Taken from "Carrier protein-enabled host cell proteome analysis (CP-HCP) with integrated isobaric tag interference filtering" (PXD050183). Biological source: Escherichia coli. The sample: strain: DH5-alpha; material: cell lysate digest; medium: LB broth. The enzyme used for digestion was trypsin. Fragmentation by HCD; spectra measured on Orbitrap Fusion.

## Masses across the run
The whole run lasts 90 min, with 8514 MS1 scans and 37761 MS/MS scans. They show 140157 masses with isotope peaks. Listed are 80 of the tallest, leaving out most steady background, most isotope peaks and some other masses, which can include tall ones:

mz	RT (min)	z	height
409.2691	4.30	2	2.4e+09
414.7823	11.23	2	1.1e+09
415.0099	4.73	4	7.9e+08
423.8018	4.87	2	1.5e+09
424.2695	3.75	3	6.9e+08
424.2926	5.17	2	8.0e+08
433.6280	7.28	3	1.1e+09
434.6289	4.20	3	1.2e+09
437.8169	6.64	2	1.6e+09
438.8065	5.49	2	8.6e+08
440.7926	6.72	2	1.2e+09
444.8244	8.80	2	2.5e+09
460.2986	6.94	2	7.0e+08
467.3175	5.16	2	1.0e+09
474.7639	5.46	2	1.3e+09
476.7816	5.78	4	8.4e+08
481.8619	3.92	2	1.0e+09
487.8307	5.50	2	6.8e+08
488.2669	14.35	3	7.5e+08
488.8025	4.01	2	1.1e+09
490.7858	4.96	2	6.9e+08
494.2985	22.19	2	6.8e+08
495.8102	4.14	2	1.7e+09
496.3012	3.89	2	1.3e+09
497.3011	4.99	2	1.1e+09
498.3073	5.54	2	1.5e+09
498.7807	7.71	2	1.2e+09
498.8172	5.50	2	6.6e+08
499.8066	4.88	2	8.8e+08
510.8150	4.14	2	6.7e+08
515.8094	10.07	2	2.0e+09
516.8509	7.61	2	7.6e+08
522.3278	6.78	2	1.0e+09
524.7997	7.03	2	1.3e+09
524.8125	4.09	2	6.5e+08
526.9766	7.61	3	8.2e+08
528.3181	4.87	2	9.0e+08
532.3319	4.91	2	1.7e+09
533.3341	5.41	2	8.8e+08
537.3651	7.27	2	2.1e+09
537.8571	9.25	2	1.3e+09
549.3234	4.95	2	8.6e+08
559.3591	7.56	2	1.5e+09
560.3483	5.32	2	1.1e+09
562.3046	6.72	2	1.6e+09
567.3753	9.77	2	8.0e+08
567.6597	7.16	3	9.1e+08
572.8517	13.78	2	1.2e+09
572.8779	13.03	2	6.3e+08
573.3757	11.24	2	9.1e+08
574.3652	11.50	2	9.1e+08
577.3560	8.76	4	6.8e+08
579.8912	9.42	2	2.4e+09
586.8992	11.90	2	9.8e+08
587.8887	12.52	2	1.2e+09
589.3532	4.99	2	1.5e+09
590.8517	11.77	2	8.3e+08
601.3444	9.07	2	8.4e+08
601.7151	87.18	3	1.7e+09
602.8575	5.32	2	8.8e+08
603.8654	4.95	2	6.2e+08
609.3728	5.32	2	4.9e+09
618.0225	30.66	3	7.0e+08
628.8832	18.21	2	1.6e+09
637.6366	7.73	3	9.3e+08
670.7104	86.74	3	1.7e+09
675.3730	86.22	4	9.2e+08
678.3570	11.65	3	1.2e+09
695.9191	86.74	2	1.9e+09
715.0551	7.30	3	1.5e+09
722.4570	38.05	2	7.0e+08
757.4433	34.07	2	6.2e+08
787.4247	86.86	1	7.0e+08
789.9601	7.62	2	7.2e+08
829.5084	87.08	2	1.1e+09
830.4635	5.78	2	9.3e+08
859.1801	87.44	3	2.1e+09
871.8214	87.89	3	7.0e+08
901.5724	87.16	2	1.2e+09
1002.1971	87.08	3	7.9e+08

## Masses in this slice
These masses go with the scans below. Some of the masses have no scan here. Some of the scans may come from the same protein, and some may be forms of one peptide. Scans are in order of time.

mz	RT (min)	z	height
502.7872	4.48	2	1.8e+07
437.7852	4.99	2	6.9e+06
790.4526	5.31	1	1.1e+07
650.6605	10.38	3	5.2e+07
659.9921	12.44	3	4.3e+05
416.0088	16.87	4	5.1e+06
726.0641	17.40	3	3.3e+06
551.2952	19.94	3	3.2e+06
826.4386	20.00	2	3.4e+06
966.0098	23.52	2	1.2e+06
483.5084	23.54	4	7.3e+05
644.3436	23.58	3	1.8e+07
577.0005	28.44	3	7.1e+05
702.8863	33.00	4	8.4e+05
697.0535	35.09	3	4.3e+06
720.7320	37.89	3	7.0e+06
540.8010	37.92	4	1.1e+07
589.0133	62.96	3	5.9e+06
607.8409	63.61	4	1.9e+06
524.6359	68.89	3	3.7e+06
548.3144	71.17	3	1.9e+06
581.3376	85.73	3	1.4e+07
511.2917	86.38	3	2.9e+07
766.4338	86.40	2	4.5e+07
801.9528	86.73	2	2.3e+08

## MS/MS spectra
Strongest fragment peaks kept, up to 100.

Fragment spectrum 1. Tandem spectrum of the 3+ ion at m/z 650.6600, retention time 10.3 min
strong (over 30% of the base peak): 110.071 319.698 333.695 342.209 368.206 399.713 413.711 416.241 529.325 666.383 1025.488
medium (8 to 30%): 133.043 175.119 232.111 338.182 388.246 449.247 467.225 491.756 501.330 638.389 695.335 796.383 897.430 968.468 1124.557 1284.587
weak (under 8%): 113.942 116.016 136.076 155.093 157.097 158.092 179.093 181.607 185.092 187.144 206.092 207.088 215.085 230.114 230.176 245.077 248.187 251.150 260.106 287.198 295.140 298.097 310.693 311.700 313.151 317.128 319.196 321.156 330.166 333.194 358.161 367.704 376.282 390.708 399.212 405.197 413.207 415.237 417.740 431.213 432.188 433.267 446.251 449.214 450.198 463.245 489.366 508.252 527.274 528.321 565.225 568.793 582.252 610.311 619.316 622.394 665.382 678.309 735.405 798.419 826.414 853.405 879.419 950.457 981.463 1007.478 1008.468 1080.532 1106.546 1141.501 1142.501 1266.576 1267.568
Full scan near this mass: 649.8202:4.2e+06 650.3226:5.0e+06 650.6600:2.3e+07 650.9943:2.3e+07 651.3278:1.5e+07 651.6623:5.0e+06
Possible peptides: {"(+229.16)-GELHC(+57.02)VGATTLDEYR": 0.99}
Protein: Chaperone protein ClpB (clpB, P63285)
Assigned peaks: 110.07 -> imm. H; 133.04 -> imm. C(cam); 136.08 -> imm. Y; 157.10 -> int VG; 158.09 -> y1-NH3+; 175.12 -> y1+; 230.11 -> int GAT; 232.11 -> int C(+57.02)V-CO; 245.08 -> int DE; 251.15 -> int LH; 260.11 -> int C(+57.02)V; 298.10 -> int HC(+57.02); 317.13 -> int C(+57.02)VG; 321.16 -> y2-NH3+; 330.17 -> int TLD; 333.70 -> b4++; 338.18 -> y2+; 358.16 -> int LDE; 413.71 -> b5++; 431.21 -> int TTLD; 449.21 -> y7++; 450.20 -> y3-NH3+; 463.25 -> b6++; 467.23 -> y3+; 491.76 -> b7++; 501.33 -> a3+; 527.27 -> b8++; 529.33 -> b3+; 565.23 -> y4-NH3+; 568.79 -> b9-H2O++; 582.25 -> y4+; 619.32 -> b10-H2O++; 666.38 -> b4+; 678.31 -> y5-NH3+; 695.34 -> y5+; 796.38 -> y6+; 826.41 -> b5+; 879.42 -> y7-H2O+; 897.43 -> y7+; 950.46 -> y8-H2O+; 968.47 -> y8+; 1007.48 -> y9-H2O+; 1008.47 -> y9-NH3+; 1025.49 -> y9+; 1106.55 -> y10-H2O+; 1124.56 -> y10+; 1266.58 -> y11-H2O+; 1267.57 -> y11-NH3+; 1284.59 -> y11+

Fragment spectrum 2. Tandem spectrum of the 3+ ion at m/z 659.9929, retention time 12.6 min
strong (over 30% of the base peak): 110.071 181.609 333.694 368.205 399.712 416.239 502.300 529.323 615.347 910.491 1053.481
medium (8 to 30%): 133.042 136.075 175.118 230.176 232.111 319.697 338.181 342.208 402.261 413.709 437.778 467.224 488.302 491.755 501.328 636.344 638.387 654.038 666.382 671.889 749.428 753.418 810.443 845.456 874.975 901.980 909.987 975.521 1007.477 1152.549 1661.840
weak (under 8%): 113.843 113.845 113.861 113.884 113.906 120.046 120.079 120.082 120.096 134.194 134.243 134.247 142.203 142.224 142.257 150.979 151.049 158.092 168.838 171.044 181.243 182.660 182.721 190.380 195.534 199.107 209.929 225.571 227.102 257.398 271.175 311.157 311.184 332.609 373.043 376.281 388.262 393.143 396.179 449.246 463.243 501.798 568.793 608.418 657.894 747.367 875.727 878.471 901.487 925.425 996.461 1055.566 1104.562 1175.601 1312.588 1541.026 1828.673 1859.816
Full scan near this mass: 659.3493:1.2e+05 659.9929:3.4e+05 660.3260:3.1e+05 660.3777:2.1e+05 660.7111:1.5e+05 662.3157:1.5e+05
Possible peptides: {"(+229.16)-GELHC(+57.02)VGAT(+27.99)TLDEYR": 0.45, "(+229.16)-GELHC(+57.02)VGATT(+27.99)LDEYR": 0.45}
Protein: Chaperone protein ClpB (clpB, P63285)
Assigned peaks for the first candidate: 110.07 -> imm. H; 133.04 -> imm. C(cam); 136.08 -> imm. Y; 158.09 -> y1-NH3+; 175.12 -> y1+; 333.69 -> b4++; 338.18 -> y2+; 413.71 -> b5++; 416.24 -> b2+; 463.24 -> b6++; 467.22 -> y3+; 491.76 -> b7++; 501.33 -> a3+; 529.32 -> b3+; 638.39 -> a4+; 666.38 -> b4+; 747.37 -> b12-H2O++; 925.43 -> y7+; 996.46 -> y8+; 1053.48 -> y9+; 1152.55 -> y10+; 1312.59 -> y11+

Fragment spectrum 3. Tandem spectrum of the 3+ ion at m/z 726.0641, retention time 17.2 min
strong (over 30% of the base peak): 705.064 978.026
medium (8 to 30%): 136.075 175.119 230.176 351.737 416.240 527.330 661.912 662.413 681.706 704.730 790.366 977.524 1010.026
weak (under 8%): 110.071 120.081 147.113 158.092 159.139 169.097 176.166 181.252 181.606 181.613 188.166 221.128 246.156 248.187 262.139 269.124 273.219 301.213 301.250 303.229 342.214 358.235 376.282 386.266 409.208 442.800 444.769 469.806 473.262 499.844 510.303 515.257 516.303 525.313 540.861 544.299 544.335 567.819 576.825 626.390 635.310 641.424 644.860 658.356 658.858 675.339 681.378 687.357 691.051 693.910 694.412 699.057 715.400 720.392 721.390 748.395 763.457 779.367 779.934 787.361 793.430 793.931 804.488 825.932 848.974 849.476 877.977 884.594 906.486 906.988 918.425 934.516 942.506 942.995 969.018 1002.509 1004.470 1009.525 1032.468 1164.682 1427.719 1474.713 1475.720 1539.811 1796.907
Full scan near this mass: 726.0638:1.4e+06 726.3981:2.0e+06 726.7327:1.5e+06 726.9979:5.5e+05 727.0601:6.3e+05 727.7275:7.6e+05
Possible peptides: {"(+229.16)-ADGAMDAGNM(+15.99)LK(+229.16)PALAR": 0.99}
Protein: Chaperone protein ClpB (clpB, P63285)
Assigned peaks: 158.09 -> y1-NH3+; 175.12 -> y1+; 246.16 -> y2+; 273.22 -> a1+; 301.21 -> b1+; 342.21 -> y3-NH3+; 416.24 -> b2+; 442.80 -> y6++; 473.26 -> b3+; 510.30 -> y5-NH3+; 516.30 -> a4+; 527.33 -> y5+; 544.30 -> b4+; 661.91 -> y11-CH4SO++; 662.41 -> y11-CH4SO++ isotope; 675.34 -> b5+; 693.91 -> y11++; 694.41 -> y11++ isotope; 704.73 -> prec-CH4SO+++; 720.39 -> prec-NH3+++; 790.37 -> b6+; 884.59 -> y6+; 918.43 -> b8+; 1004.47 -> a9+; 1032.47 -> b9+

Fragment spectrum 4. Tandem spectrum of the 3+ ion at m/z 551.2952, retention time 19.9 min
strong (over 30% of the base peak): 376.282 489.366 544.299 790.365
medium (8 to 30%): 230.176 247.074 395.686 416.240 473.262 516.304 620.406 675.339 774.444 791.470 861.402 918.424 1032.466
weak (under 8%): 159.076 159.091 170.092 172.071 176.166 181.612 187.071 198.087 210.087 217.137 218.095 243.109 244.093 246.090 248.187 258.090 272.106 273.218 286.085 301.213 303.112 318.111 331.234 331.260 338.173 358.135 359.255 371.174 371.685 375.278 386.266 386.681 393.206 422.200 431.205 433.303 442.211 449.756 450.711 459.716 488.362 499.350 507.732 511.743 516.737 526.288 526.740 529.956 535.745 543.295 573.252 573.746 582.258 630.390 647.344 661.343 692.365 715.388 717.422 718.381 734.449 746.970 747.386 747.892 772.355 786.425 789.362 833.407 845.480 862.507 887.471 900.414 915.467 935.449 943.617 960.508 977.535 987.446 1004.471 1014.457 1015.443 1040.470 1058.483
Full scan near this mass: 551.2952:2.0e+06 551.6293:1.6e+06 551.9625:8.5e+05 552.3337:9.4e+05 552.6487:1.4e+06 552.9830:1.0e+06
Relative to scan 3, this peptide measures about 524.31 Da lighter. Recurring here: that scan's b1+, b2+, b3+, b4+, b5+, b6+, b8+ and b9+.
Possible peptides: {"(+229.16)-ADGAMDAGNMLK(+229.16)": 0.99}
Protein: Chaperone protein ClpB (clpB, P63285)
Assigned peaks: 159.08 -> int DA-CO; 172.07 -> int GN; 187.07 -> int DA; 218.10 -> int NM-CO; 243.11 -> int AGN; 244.09 -> int DGA; 246.09 -> int NM; 247.07 -> int MD; 273.22 -> a1+; 301.21 -> b1+; 303.11 -> int GNM; 318.11 -> int AMD; 359.26 -> y1-NH3+; 376.28 -> y1+; 416.24 -> b2+; 473.26 -> b3+; 489.37 -> y2+; 516.30 -> a4+; 526.29 -> b4-H2O+; 544.30 -> b4+; 620.41 -> y3+; 647.34 -> a5+; 675.34 -> b5+; 717.42 -> y4-NH3+; 734.45 -> y4+; 772.36 -> b6-H2O+; 774.44 -> y5-NH3+; 790.37 -> b6+; 791.47 -> y5+; 833.41 -> a7+; 845.48 -> y6-NH3+; 861.40 -> b7+; 862.51 -> y6+; 900.41 -> b8-H2O+; 918.42 -> b8+; 960.51 -> y7-NH3+; 977.54 -> y7+; 1004.47 -> a9+; 1014.46 -> b9-H2O+; 1015.44 -> b9-NH3+; 1032.47 -> b9+

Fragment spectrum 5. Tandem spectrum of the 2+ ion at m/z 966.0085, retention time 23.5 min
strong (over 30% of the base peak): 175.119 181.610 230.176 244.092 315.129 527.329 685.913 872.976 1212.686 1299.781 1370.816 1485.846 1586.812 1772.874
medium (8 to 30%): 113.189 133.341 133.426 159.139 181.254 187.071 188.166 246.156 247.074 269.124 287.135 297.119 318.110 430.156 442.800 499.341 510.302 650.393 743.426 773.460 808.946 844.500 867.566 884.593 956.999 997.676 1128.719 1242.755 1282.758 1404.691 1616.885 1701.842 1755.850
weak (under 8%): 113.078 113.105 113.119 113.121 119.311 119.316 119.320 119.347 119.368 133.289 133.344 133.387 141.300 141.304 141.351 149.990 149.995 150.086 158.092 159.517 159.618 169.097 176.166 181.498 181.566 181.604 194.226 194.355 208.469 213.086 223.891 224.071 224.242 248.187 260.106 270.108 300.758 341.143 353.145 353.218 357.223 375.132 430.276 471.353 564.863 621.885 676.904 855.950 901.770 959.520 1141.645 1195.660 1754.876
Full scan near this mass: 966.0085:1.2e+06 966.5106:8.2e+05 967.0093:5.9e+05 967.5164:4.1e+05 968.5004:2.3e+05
Against scan 3, this peptide measures about 245.17 Da lighter. The peaks in common include scan 3's y1+, y2+, y5+ and y6+.
Possible peptides: {"ADGAMDAGNMLK(+229.16)PALAR": 0.99}
Protein: Chaperone protein ClpB (clpB, P63285)
Assigned peaks: 158.09 -> y1-NH3+; 169.10 -> int PA; 175.12 -> y1+; 187.07 -> b2+; 244.09 -> b3+; 246.16 -> y2+; 247.07 -> int MD; 260.11 -> int GAM; 287.14 -> a4+; 297.12 -> b4-H2O+; 315.13 -> b4+; 318.11 -> int AMD; 353.22 -> int PALA; 375.13 -> int DGAM; 430.28 -> y4+; 471.35 -> int LK(+229.16); 510.30 -> y5-NH3+; 527.33 -> y5+; 564.86 -> y8++; 621.89 -> y9++; 650.39 -> y10++; 685.91 -> y11++; 743.43 -> y12++; 808.95 -> y13++; 867.57 -> y6-NH3+; 872.98 -> y15++; 884.59 -> y6+; 957.00 -> prec-H2O++; 997.68 -> y7+; 1128.72 -> y8+; 1242.76 -> y9+; 1282.76 -> y10-NH3+; 1299.78 -> y10+; 1370.82 -> y11+; 1404.69 -> b12+; 1485.85 -> y12+; 1616.89 -> y13+

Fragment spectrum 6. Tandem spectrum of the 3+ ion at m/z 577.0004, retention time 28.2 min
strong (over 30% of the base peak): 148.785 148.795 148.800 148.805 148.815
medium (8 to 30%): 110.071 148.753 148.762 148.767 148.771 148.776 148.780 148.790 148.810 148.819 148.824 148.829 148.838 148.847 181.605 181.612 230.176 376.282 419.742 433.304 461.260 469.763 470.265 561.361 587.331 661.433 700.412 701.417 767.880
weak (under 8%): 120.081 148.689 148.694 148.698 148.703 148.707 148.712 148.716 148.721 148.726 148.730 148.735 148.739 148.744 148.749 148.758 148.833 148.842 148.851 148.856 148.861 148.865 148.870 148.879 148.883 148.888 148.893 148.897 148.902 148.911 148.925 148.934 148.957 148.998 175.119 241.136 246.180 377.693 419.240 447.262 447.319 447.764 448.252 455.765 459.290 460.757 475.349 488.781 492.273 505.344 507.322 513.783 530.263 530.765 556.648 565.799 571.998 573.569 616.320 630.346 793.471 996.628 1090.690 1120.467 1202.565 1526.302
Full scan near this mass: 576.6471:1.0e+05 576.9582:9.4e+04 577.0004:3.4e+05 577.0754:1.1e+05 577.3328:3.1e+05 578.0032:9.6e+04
Possible peptides: {"(+229.16)-IDELHTMVGAGK(+229.16)": 0.65}
Protein: Chaperone protein ClpB (clpB, P63285), if the peptide is right
Assigned peaks: 110.07 -> imm. H; 376.28 -> y1+; 419.24 -> b5++; 433.30 -> y2+; 460.76 -> b6-H2O++; 469.76 -> b6++; 561.36 -> y4+; 587.33 -> b3+; 700.41 -> b4+

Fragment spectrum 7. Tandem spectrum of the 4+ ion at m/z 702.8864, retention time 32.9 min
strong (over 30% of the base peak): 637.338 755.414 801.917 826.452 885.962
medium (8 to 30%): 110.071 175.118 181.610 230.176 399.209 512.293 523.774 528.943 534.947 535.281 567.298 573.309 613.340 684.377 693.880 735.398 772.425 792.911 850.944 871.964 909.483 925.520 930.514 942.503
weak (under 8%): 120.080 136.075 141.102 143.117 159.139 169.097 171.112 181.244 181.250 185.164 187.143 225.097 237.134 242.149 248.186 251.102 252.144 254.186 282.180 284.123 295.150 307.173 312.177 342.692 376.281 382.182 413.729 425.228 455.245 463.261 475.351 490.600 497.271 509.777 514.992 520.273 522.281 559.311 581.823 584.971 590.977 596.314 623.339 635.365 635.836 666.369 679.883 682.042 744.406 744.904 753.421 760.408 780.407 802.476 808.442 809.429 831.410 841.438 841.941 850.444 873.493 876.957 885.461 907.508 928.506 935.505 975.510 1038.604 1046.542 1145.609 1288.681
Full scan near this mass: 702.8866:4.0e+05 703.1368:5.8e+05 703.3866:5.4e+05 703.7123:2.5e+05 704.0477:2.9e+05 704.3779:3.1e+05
Possible peptides: {"(+229.16)-YELHHHVQITDPAIVAAATLSHR": 0.99}
Protein: Chaperone protein ClpB (clpB, P63285)
Assigned peaks: 110.07 -> imm. H; 136.08 -> imm. Y; 141.10 -> int PA-CO; 143.12 -> int VA-CO; 169.10 -> int PA; 171.11 -> int VA; 175.12 -> y1+; 225.10 -> int SH; 237.13 -> int HV; 242.15 -> int QI; 282.18 -> int PAI; 284.12 -> int DPA; 295.15 -> y2-NH3+; 307.17 -> y5++; 312.18 -> y2+; 342.69 -> y6++; 382.18 -> y3-NH3+; 399.21 -> y3+; 413.73 -> y8++; 425.23 -> b8+++; 455.25 -> b5++; 463.26 -> y9++; 512.29 -> y4+; 522.28 -> b2+; 523.77 -> b6++; 534.95 -> b11+++; 535.28 -> b11+++ isotope; 567.30 -> b12+++; 573.31 -> b7++; 590.98 -> b13+++; 596.31 -> y5-NH3+; 613.34 -> y5+; 635.37 -> b3+; 637.34 -> b8++; 666.37 -> y6-H2O+; 684.38 -> y6+; 693.88 -> b9++; 735.40 -> b10-H2O++; 744.41 -> b10++; 744.90 -> b10++ isotope; 755.41 -> y7+; 772.43 -> b4+; 792.91 -> b11-H2O++; 801.92 -> b11++; 808.44 -> y8-H2O+; 809.43 -> y8-NH3+; 826.45 -> y8+; 841.44 -> b12-H2O++; 841.94 -> b12-NH3++; 850.44 -> b12++; 850.94 -> b12++ isotope; 873.49 -> y17-NH3++; 876.96 -> b13-H2O++; 885.96 -> b13++; 907.51 -> y9-H2O+; 909.48 -> b5+; 925.52 -> y9+; 942.50 -> b14++; 1038.60 -> y10+; 1046.54 -> b6+; 1145.61 -> b7+

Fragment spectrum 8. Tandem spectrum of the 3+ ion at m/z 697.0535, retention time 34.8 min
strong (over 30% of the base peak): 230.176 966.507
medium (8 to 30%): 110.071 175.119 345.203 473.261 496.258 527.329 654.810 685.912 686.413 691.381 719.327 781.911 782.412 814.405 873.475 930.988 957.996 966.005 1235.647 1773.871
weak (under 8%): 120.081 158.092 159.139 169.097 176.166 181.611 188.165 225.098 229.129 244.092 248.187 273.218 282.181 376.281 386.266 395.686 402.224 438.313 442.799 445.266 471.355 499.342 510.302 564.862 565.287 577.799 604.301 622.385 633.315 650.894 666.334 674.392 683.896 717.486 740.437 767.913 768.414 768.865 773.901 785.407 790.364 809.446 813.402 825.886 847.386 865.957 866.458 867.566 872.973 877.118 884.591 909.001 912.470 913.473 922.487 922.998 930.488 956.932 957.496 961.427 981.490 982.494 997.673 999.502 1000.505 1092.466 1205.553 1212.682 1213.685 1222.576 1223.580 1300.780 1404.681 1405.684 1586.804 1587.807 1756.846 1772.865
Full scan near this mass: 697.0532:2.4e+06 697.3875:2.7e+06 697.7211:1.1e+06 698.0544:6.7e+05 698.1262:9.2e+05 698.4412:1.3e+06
Against scan 5, this peptide measures about 158.14 Da heavier. Shared peaks include scan 5's y1+, y5+, y6+, y7+, y8++, y11++ and y15++. Shifted by that mass: scan 5's b2+ to 345.20 (b1+ here), b3+ to 402.22 (b2+ here), b4+ to 473.26 (b3+ here).
Possible peptides: {"(+229.16)-DGAMDAGNMLK(+229.16)PALAR": 0.99}
Protein: Chaperone protein ClpB (clpB, P63285)
Assigned peaks: 158.09 -> y1-NH3+; 175.12 -> y1+; 229.13 -> y2-NH3+; 244.09 -> int DAG; 282.18 -> int PAL; 345.20 -> b1+; 402.22 -> b2+; 442.80 -> y6++; 445.27 -> a3+; 473.26 -> b3+; 499.34 -> y7++; 510.30 -> y5-NH3+; 527.33 -> y5+; 564.86 -> y8++; 604.30 -> b4+; 685.91 -> y11++; 691.38 -> prec-NH3+++; 719.33 -> b5+; 781.91 -> b11++; 782.41 -> b11++ isotope; 790.36 -> b6+; 847.39 -> b7+; 865.96 -> b13++; 866.46 -> b13++ isotope; 867.57 -> y6-NH3+; 872.97 -> y15++; 884.59 -> y6+; 922.49 -> b14++; 961.43 -> b8+; 997.67 -> y7+; 1092.47 -> b9+; 1205.55 -> b10+

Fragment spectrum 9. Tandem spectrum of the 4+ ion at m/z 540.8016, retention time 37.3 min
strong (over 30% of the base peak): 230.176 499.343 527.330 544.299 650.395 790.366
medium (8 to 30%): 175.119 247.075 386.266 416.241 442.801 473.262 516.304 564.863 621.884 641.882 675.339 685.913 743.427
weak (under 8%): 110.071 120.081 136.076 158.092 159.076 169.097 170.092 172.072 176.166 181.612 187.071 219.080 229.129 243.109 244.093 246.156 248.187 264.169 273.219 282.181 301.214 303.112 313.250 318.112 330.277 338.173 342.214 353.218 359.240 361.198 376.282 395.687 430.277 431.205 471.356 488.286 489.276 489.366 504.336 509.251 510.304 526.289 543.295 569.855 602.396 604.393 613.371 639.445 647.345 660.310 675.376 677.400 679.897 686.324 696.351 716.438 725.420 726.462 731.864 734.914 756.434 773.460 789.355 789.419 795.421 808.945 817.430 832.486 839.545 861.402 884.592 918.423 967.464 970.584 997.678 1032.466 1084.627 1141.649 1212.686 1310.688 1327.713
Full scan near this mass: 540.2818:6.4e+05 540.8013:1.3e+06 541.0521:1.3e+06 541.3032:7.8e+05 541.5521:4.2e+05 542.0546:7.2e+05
Compared with scan 5, the neutral mass is about 229.17 Da heavier. Shared peaks include that scan's y6+, y7+, y8++, y9++, y10++, y11++, y12++ and y13++. Shifted by that mass: scan 5's b2+ to 416.24, b3+ to 473.26, b4+ to 544.30.
Possible peptides: {"(+229.16)-ADGAMDAGNMLK(+229.16)PALAR": 0.99}
Protein: Chaperone protein ClpB (clpB, P63285)
Assigned peaks: 158.09 -> y1-NH3+; 159.08 -> int DA-CO; 169.10 -> int PA; 172.07 -> int GN; 175.12 -> y1+; 187.07 -> int DA; 219.08 -> int MD-CO; 229.13 -> y2-NH3+; 243.11 -> int AGN; 244.09 -> int DGA; 246.16 -> y2+; 247.08 -> int MD; 264.17 -> y5++; 282.18 -> int PAL; 303.11 -> int GNM; 318.11 -> int AMD; 342.21 -> y3-NH3+; 353.22 -> int PALA; 359.24 -> y3+; 416.24 -> b2+; 430.28 -> y4+; 442.80 -> y6++; 473.26 -> b3+; 499.34 -> y7++; 510.30 -> y5-NH3+; 516.30 -> a4+; 526.29 -> b4-H2O+; 527.33 -> y5+; 544.30 -> b4+; 564.86 -> y8++; 602.40 -> int MLK(+229.16); 613.37 -> y9-NH3++; 621.88 -> y9++; 639.45 -> int LK(+229.16)PA; 641.88 -> y10-NH3++; 647.35 -> a5+; 650.40 -> y10++; 675.34 -> b5+; 677.40 -> y11-NH3++; 685.91 -> y11++; 716.44 -> int NMLK(+229.16); 734.91 -> y12-NH3++; 743.43 -> y12++; 790.37 -> b6+; 808.95 -> y13++; 817.43 -> b12++; 861.40 -> b7+; 884.59 -> y6+; 918.42 -> b8+; 997.68 -> y7+; 1032.47 -> b9+

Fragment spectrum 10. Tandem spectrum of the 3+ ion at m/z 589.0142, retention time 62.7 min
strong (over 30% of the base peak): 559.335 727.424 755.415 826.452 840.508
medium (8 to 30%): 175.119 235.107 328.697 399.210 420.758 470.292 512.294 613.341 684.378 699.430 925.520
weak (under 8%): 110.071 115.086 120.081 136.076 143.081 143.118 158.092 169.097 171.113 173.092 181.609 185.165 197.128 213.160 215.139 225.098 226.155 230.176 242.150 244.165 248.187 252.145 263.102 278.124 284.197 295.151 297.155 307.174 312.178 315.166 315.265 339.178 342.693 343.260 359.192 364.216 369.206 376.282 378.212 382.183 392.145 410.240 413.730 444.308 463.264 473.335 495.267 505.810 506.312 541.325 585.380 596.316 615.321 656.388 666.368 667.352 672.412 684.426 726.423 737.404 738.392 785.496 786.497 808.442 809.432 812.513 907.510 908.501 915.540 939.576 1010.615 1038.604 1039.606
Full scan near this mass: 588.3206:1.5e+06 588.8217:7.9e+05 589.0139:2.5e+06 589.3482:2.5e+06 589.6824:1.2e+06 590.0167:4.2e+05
Against scan 7, this peptide measures about 1043.50 Da lighter. The peaks in common include scan 7's y6+, y6++, y7+, y8+, y8++, y9+, y9++ and y10+.
Possible peptides: {"(+229.16)-ITDPAIVAAATLSHR": 0.99}
Protein: Chaperone protein ClpB (clpB, P63285)
Assigned peaks: 110.07 -> imm. H; 115.09 -> int AA-CO; 143.08 -> int AA; 143.12 -> int VA-CO; 158.09 -> y1-NH3+; 169.10 -> int PA; 171.11 -> int VA; 173.09 -> int AT; 175.12 -> y1+; 185.17 -> int IV-CO; 197.13 -> int TL-H2O; 213.16 -> int IV; 215.14 -> int TL; 225.10 -> int SH; 242.15 -> int VAA; 284.20 -> int AIV; 295.15 -> y2-NH3+; 307.17 -> y5++; 312.18 -> y2+; 315.17 -> int AAAT; 342.69 -> y6++; 369.21 -> y7-H2O++; 378.21 -> y7++; 382.18 -> y3-NH3+; 399.21 -> y3+; 413.73 -> y8++; 463.26 -> y9++; 495.27 -> y4-NH3+; 512.29 -> y4+; 596.32 -> y5-NH3+; 613.34 -> y5+; 656.39 -> b4+; 666.37 -> y6-H2O+; 667.35 -> y6-NH3+; 684.38 -> y6+; 727.42 -> b5+; 737.40 -> y7-H2O+; 738.39 -> y7-NH3+; 755.42 -> y7+; 808.44 -> y8-H2O+; 809.43 -> y8-NH3+; 812.51 -> a6+; 826.45 -> y8+; 840.51 -> b6+; 907.51 -> y9-H2O+; 908.50 -> y9-NH3+; 925.52 -> y9+; 939.58 -> b7+; 1010.62 -> b8+; 1038.60 -> y10+; 1039.61 -> y10+ isotope

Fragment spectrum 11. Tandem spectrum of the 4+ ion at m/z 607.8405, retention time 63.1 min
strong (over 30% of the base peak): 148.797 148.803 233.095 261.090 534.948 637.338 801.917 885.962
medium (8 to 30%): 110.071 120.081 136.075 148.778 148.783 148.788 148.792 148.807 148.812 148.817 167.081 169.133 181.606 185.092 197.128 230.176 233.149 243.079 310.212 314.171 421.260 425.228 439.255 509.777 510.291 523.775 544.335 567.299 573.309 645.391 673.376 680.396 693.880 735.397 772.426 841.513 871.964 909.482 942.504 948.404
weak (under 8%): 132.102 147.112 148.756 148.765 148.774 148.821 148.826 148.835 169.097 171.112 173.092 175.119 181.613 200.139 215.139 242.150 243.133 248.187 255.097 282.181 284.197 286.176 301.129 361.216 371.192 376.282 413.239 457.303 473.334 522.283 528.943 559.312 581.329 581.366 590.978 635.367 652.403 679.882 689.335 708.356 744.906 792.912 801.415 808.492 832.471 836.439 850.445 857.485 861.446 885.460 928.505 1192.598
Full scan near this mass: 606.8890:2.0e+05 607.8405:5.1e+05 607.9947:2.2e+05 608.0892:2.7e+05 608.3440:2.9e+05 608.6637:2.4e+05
Against scan 7, this peptide measures about 380.18 Da lighter. Recurring here: that scan's b9++, b11++, b11+++, b12++, b12+++, b13++, b13+++ and b14++. Moved by the same mass: scan 7's y5+ to 233.15 (y2+ here).
Possible peptides: {"(+229.16)-YELHHHVQITDPAIVAAATL": 0.99}
Protein: Chaperone protein ClpB (clpB, P63285)
Assigned peaks: 110.07 -> imm. H; 132.10 -> y1+; 136.08 -> imm. Y; 215.14 -> y2-H2O+; 233.15 -> y2+; 242.15 -> int VAA; 282.18 -> int PAI; 284.20 -> int AIV; 286.18 -> y3-H2O+; 425.23 -> b8+++; 509.78 -> y19++++; 522.28 -> b2+; 523.78 -> b6++; 534.95 -> b11+++; 567.30 -> b12+++; 573.31 -> b7++; 590.98 -> b13+++; 635.37 -> b3+; 637.34 -> b8++; 693.88 -> b9++; 735.40 -> b10-H2O++; 772.43 -> b4+; 792.91 -> b11-H2O++; 801.92 -> b11++; 808.49 -> y9-H2O+; 850.45 -> b12++; 885.96 -> b13++; 909.48 -> b5+; 942.50 -> b14++

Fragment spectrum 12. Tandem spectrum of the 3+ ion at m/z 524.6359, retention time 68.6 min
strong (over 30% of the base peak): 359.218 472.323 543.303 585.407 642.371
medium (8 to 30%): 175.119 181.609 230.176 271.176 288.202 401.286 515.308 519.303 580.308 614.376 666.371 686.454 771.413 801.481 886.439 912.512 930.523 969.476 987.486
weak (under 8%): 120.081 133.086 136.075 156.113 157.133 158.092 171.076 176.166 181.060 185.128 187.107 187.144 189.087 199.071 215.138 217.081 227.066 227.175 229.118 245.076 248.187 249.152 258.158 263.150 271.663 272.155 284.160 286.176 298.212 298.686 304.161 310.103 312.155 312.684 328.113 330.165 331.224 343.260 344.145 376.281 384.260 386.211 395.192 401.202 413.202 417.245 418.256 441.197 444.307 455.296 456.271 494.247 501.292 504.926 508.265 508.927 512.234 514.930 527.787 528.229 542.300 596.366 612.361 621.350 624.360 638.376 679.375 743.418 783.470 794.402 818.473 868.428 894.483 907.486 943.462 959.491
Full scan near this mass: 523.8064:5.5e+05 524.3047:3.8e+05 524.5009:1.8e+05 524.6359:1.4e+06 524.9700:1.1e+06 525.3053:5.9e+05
Possible peptides: {"(+229.16)-EPSVEDTIAILR": 0.99}
Protein: Chaperone protein ClpB (clpB, P63285)
Assigned peaks: 157.13 -> int IA-CO; 158.09 -> y1-NH3+; 175.12 -> y1+; 185.13 -> int IA; 187.11 -> int SV; 187.14 -> int TI-CO; 189.09 -> int DT-CO; 199.07 -> int DT-H2O; 215.14 -> int TI; 217.08 -> int DT; 227.07 -> int ED-H2O; 227.18 -> int IL; 229.12 -> int VE; 245.08 -> int ED; 271.18 -> y2-NH3+; 284.16 -> int PSV; 286.18 -> int TIA; 288.20 -> y2+; 298.21 -> int IAI; 312.16 -> int DTI-H2O; 330.17 -> int DTI; 331.22 -> a1+; 344.15 -> int VED; 359.22 -> b1+; 384.26 -> y3-NH3+; 401.20 -> int DTIA; 401.29 -> y3+; 413.20 -> int PSVE; 455.30 -> y4-NH3+; 456.27 -> b2+; 472.32 -> y4+; 515.31 -> y9++; 528.23 -> int PSVED; 543.30 -> b3+; 585.41 -> y5+; 614.38 -> a4+; 624.36 -> b4-H2O+; 642.37 -> b4+; 686.45 -> y6+; 743.42 -> a5+; 771.41 -> b5+; 783.47 -> y7-H2O+; 801.48 -> y7+; 868.43 -> b6-H2O+; 886.44 -> b6+; 912.51 -> y8-H2O+; 930.52 -> y8+; 959.49 -> a7+; 969.48 -> b7-H2O+; 987.49 -> b7+

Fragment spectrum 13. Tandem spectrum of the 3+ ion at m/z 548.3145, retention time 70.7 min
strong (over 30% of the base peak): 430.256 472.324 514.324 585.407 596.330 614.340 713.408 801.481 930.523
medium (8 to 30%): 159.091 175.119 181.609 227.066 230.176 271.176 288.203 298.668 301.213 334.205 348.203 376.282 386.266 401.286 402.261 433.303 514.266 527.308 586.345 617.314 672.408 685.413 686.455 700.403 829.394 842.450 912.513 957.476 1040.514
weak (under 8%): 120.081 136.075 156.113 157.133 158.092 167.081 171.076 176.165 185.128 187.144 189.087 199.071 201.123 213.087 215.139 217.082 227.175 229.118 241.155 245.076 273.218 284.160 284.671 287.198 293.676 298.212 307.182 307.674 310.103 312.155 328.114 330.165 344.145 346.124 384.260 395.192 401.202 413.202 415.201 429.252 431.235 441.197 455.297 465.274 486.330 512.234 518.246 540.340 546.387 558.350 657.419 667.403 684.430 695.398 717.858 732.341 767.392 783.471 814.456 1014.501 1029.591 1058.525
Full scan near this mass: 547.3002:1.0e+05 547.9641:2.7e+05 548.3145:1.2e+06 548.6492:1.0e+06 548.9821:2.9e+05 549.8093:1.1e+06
Relative to scan 12, this peptide measures about 71.04 Da heavier. Shared peaks include that scan's y1+, y2+, y3+, y4+, y5+, y6+, y7+ and y8+. Shifted by that mass: that scan's b3+ to 614.34 (b4+ here), b4+ to 713.41 (b5+ here), b5+ to 842.45 (b6+ here), b6+ to 957.48 (b7+ here), b7+ to 1058.53 (b8+ here).
Possible peptides: {"(+229.16)-AEPSVEDTIAILR": 0.99}
Protein: Chaperone protein ClpB (clpB, P63285)
Assigned peaks: 157.13 -> int IA-CO; 158.09 -> y1-NH3+; 175.12 -> y1+; 185.13 -> int IA; 187.14 -> int TI-CO; 189.09 -> int DT-CO; 199.07 -> int DT-H2O; 201.12 -> int VE-CO; 215.14 -> int TI; 217.08 -> int DT; 227.07 -> int ED-H2O; 227.18 -> int IL; 229.12 -> int VE; 245.08 -> int ED; 271.18 -> y2-NH3+; 284.16 -> int PSV; 288.20 -> y2+; 298.21 -> int IAI; 312.16 -> int DTI-H2O; 328.11 -> int EDT-H2O; 330.17 -> int DTI; 344.15 -> int VED; 346.12 -> int EDT; 384.26 -> y3-NH3+; 401.20 -> int DTIA; 401.29 -> y3+; 413.20 -> int EPSV; 455.30 -> y4-NH3+; 472.32 -> y4+; 585.41 -> y5+; 614.34 -> b4+; 686.46 -> y6+; 695.40 -> b5-H2O+; 713.41 -> b5+; 783.47 -> y7-H2O+; 801.48 -> y7+; 842.45 -> b6+; 912.51 -> y8-H2O+; 930.52 -> y8+; 957.48 -> b7+; 1029.59 -> y9+; 1040.51 -> b8-H2O+; 1058.53 -> b8+

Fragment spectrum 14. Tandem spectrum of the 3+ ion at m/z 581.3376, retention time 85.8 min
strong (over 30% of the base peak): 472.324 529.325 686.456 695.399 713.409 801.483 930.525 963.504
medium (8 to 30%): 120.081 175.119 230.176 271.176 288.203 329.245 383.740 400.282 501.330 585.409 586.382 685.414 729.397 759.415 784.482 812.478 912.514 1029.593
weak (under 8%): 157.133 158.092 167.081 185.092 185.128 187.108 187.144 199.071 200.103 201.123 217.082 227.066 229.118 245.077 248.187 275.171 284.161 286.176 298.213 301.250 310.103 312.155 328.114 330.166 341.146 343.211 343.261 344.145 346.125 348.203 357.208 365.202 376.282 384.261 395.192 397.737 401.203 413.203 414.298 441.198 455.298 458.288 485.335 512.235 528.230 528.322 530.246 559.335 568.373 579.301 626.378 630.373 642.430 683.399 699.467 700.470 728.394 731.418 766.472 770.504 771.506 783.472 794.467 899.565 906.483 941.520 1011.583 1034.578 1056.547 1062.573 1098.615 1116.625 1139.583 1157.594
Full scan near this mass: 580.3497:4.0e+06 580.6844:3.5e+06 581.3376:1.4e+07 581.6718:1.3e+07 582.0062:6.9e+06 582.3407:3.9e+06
Compared with scan 13, the neutral mass is about 99.07 Da heavier. Recurring here: scan 13's y1+, y2+, y4+, y5+, y6+, y7+, y8+ and y9+. Moved by the same mass: that scan's b4+ to 713.41 (b5+ here), b5+ to 812.48 (b6+ here), b6+ to 941.52 (b7+ here), b7+ to 1056.55 (b8+ here), b8+ to 1157.59 (b9+ here).
Possible peptides: {"(+229.16)-VAEPSVEDTIAILR": 0.99}
Protein: Chaperone protein ClpB (clpB, P63285)
Assigned peaks: 157.13 -> int IA-CO; 158.09 -> y1-NH3+; 167.08 -> int PS-H2O; 175.12 -> y1+; 185.09 -> int PS; 185.13 -> int IA; 187.11 -> int SV; 199.07 -> int DT-H2O; 201.12 -> int VE-CO; 217.08 -> int DT; 227.07 -> int ED-H2O; 229.12 -> int VE; 245.08 -> int ED; 271.18 -> y2-NH3+; 284.16 -> int PSV; 286.18 -> int TIA; 288.20 -> y2+; 298.21 -> int IAI; 312.16 -> int DTI-H2O; 328.11 -> int EDT-H2O; 329.25 -> b1+; 330.17 -> int DTI; 344.15 -> int VED; 346.13 -> int EDT; 384.26 -> y3-NH3+; 400.28 -> b2+; 401.20 -> int DTIA; 413.20 -> int EPSV; 455.30 -> y4-NH3+; 472.32 -> y4+; 501.33 -> a3+; 528.23 -> int PSVED; 529.33 -> b3+; 568.37 -> y5-NH3+; 585.41 -> y5+; 626.38 -> b4+; 685.41 -> a5+; 686.46 -> y6+; 695.40 -> b5-H2O+; 713.41 -> b5+; 783.47 -> y7-H2O+; 784.48 -> a6+; 794.47 -> b6-H2O+; 801.48 -> y7+; 812.48 -> b6+; 912.51 -> y8-H2O+; 930.53 -> y8+; 941.52 -> b7+; 1011.58 -> y9-H2O+; 1029.59 -> y9+; 1056.55 -> b8+; 1098.62 -> y10-H2O+; 1116.63 -> y10+; 1139.58 -> b9-H2O+; 1157.59 -> b9+

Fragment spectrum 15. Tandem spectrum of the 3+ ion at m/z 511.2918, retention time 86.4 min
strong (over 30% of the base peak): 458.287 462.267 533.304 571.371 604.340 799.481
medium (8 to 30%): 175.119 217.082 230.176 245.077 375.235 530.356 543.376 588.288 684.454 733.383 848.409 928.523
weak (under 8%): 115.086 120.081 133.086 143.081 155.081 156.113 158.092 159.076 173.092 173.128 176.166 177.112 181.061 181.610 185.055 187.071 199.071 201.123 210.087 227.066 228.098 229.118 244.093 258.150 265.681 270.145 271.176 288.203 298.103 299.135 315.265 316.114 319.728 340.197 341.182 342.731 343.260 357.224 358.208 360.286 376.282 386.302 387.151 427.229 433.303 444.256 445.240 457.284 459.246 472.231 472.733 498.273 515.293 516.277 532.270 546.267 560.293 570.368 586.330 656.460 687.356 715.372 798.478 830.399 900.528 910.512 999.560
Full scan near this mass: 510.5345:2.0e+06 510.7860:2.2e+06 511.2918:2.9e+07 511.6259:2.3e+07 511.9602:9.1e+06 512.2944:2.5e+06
Possible peptides: {"(+229.16)-IDLIDEAASSIR": 0.99}
Protein: Chaperone protein ClpB (clpB, P63285)
Assigned peaks: 115.09 -> int AA-CO; 143.08 -> int AA; 158.09 -> y1-NH3+; 159.08 -> int AS; 173.13 -> int SI-CO; 175.12 -> y1+; 201.12 -> int SI; 217.08 -> int DE-CO; 227.07 -> int DE-H2O; 229.12 -> int DL; 245.08 -> int DE; 258.15 -> y5-H2O++; 271.18 -> y2-NH3+; 288.20 -> y2+; 298.10 -> int DEA-H2O; 316.11 -> int DEA; 357.22 -> y3-H2O+; 358.21 -> y3-NH3+; 375.24 -> y3+; 387.15 -> int DEAA; 444.26 -> y4-H2O+; 445.24 -> y4-NH3+; 462.27 -> y4+; 472.73 -> y9-NH3++; 515.29 -> y5-H2O+; 516.28 -> y5-NH3+; 533.30 -> y5+; 571.37 -> b3+; 586.33 -> y6-H2O+; 604.34 -> y6+; 684.45 -> b4+; 715.37 -> y7-H2O+; 733.38 -> y7+; 799.48 -> b5+; 830.40 -> y8-H2O+; 848.41 -> y8+; 900.53 -> a6+; 910.51 -> b6-H2O+; 928.52 -> b6+; 999.56 -> b7+

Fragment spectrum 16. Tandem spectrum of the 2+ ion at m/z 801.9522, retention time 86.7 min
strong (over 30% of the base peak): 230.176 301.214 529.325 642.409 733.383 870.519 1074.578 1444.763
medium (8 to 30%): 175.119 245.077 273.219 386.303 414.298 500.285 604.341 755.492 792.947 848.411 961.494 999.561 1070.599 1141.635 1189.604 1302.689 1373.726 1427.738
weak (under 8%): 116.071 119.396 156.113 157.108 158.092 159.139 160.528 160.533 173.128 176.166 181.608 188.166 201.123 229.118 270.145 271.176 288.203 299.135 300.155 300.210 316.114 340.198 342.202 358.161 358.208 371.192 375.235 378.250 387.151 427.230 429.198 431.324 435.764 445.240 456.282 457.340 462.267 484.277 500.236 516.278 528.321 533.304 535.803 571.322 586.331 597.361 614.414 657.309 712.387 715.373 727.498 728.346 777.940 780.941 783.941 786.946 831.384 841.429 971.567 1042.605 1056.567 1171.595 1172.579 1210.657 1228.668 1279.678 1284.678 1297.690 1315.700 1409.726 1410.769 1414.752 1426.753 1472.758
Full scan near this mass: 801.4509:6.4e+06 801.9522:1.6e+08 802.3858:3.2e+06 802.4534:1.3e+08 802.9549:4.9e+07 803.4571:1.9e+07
Against scan 15, this peptide measures about 71.04 Da heavier. The peaks in common include that scan's y1+, y2+, y3+, y4+, y5+, y6+, y7+ and y8+. Moved by the same mass: that scan's b3+ to 642.41 (b4+ here), b4+ to 755.49 (b5+ here), b5+ to 870.52 (b6+ here), b6+ to 999.56 (b7+ here), b7+ to 1070.60 (b8+ here).
Possible peptides: {"(+229.16)-AIDLIDEAASSIR": 0.99}
Protein: Chaperone protein ClpB (clpB, P63285)
Assigned peaks: 157.11 -> y1-H2O+; 158.09 -> y1-NH3+; 173.13 -> int SI-CO; 175.12 -> y1+; 201.12 -> int SI; 229.12 -> int ID; 245.08 -> int DE; 271.18 -> y2-NH3+; 288.20 -> y2+; 316.11 -> int DEA; 342.20 -> int IDL; 358.16 -> int IDE; 358.21 -> y3-NH3+; 375.24 -> y3+; 387.15 -> int DEAA; 429.20 -> int IDEA; 445.24 -> y4-NH3+; 462.27 -> y4+; 516.28 -> y5-NH3+; 529.33 -> b3+; 533.30 -> y5+; 586.33 -> y6-H2O+; 604.34 -> y6+; 642.41 -> b4+; 715.37 -> y7-H2O+; 733.38 -> y7+; 755.49 -> b5+; 792.95 -> prec-H2O++; 831.38 -> y8-NH3+; 848.41 -> y8+; 870.52 -> b6+; 961.49 -> y9+; 971.57 -> a7+; 999.56 -> b7+; 1042.61 -> a8+; 1056.57 -> y10-H2O+; 1070.60 -> b8+; 1074.58 -> y10+; 1141.64 -> b9+; 1171.60 -> y11-H2O+; 1172.58 -> y11-NH3+; 1189.60 -> y11+; 1210.66 -> b10-H2O+; 1228.67 -> b10+; 1284.68 -> y12-H2O+; 1297.69 -> b11-H2O+; 1302.69 -> y12+; 1315.70 -> b11+; 1410.77 -> b12-H2O+

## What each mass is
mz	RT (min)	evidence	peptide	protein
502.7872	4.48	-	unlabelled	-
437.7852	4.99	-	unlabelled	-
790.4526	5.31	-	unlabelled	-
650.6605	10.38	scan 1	(+229.16)-GELHC(+57.02)VGATTLDEYR	clpB
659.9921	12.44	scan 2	(+229.16)-GELHC(+57.02)VGAT(+27.99)TLDEYR (site uncertain)	clpB
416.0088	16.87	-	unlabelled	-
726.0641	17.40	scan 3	(+229.16)-ADGAMDAGNM(+15.99)LK(+229.16)PALAR	clpB
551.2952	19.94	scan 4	(+229.16)-ADGAMDAGNMLK(+229.16)	clpB
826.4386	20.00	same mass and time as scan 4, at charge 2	(+229.16)-ADGAMDAGNMLK(+229.16)	clpB
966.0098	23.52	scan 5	ADGAMDAGNMLK(+229.16)PALAR	clpB
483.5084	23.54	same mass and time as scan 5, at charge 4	ADGAMDAGNMLK(+229.16)PALAR	clpB
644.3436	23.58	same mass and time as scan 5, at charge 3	ADGAMDAGNMLK(+229.16)PALAR	clpB
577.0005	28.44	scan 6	(+229.16)-IDELHTMVGAGK(+229.16) (uncertain)	clpB, if the peptide is right
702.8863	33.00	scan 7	(+229.16)-YELHHHVQITDPAIVAAATLSHR	clpB
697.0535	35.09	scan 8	(+229.16)-DGAMDAGNMLK(+229.16)PALAR	clpB
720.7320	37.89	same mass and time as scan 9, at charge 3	(+229.16)-ADGAMDAGNMLK(+229.16)PALAR	clpB
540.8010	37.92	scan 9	(+229.16)-ADGAMDAGNMLK(+229.16)PALAR	clpB
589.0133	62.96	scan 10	(+229.16)-ITDPAIVAAATLSHR	clpB
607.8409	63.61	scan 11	(+229.16)-YELHHHVQITDPAIVAAATL	clpB
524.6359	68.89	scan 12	(+229.16)-EPSVEDTIAILR	clpB
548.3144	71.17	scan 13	(+229.16)-AEPSVEDTIAILR	clpB
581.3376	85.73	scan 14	(+229.16)-VAEPSVEDTIAILR	clpB
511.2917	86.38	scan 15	(+229.16)-IDLIDEAASSIR	clpB
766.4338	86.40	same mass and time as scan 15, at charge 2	(+229.16)-IDLIDEAASSIR	clpB
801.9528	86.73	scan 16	(+229.16)-AIDLIDEAASSIR	clpB

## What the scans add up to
- Scans 1, 2, 3, 4, 5, 7, 8, 9, 10, 11, 12, 13, 14, 15 and 16: 12 peptides of Chaperone protein ClpB (clpB, P63285). These scans cover residues 289-320, 338-351, 357-379 and 390-402 of its 857 residues. Scan 6 may belong here too.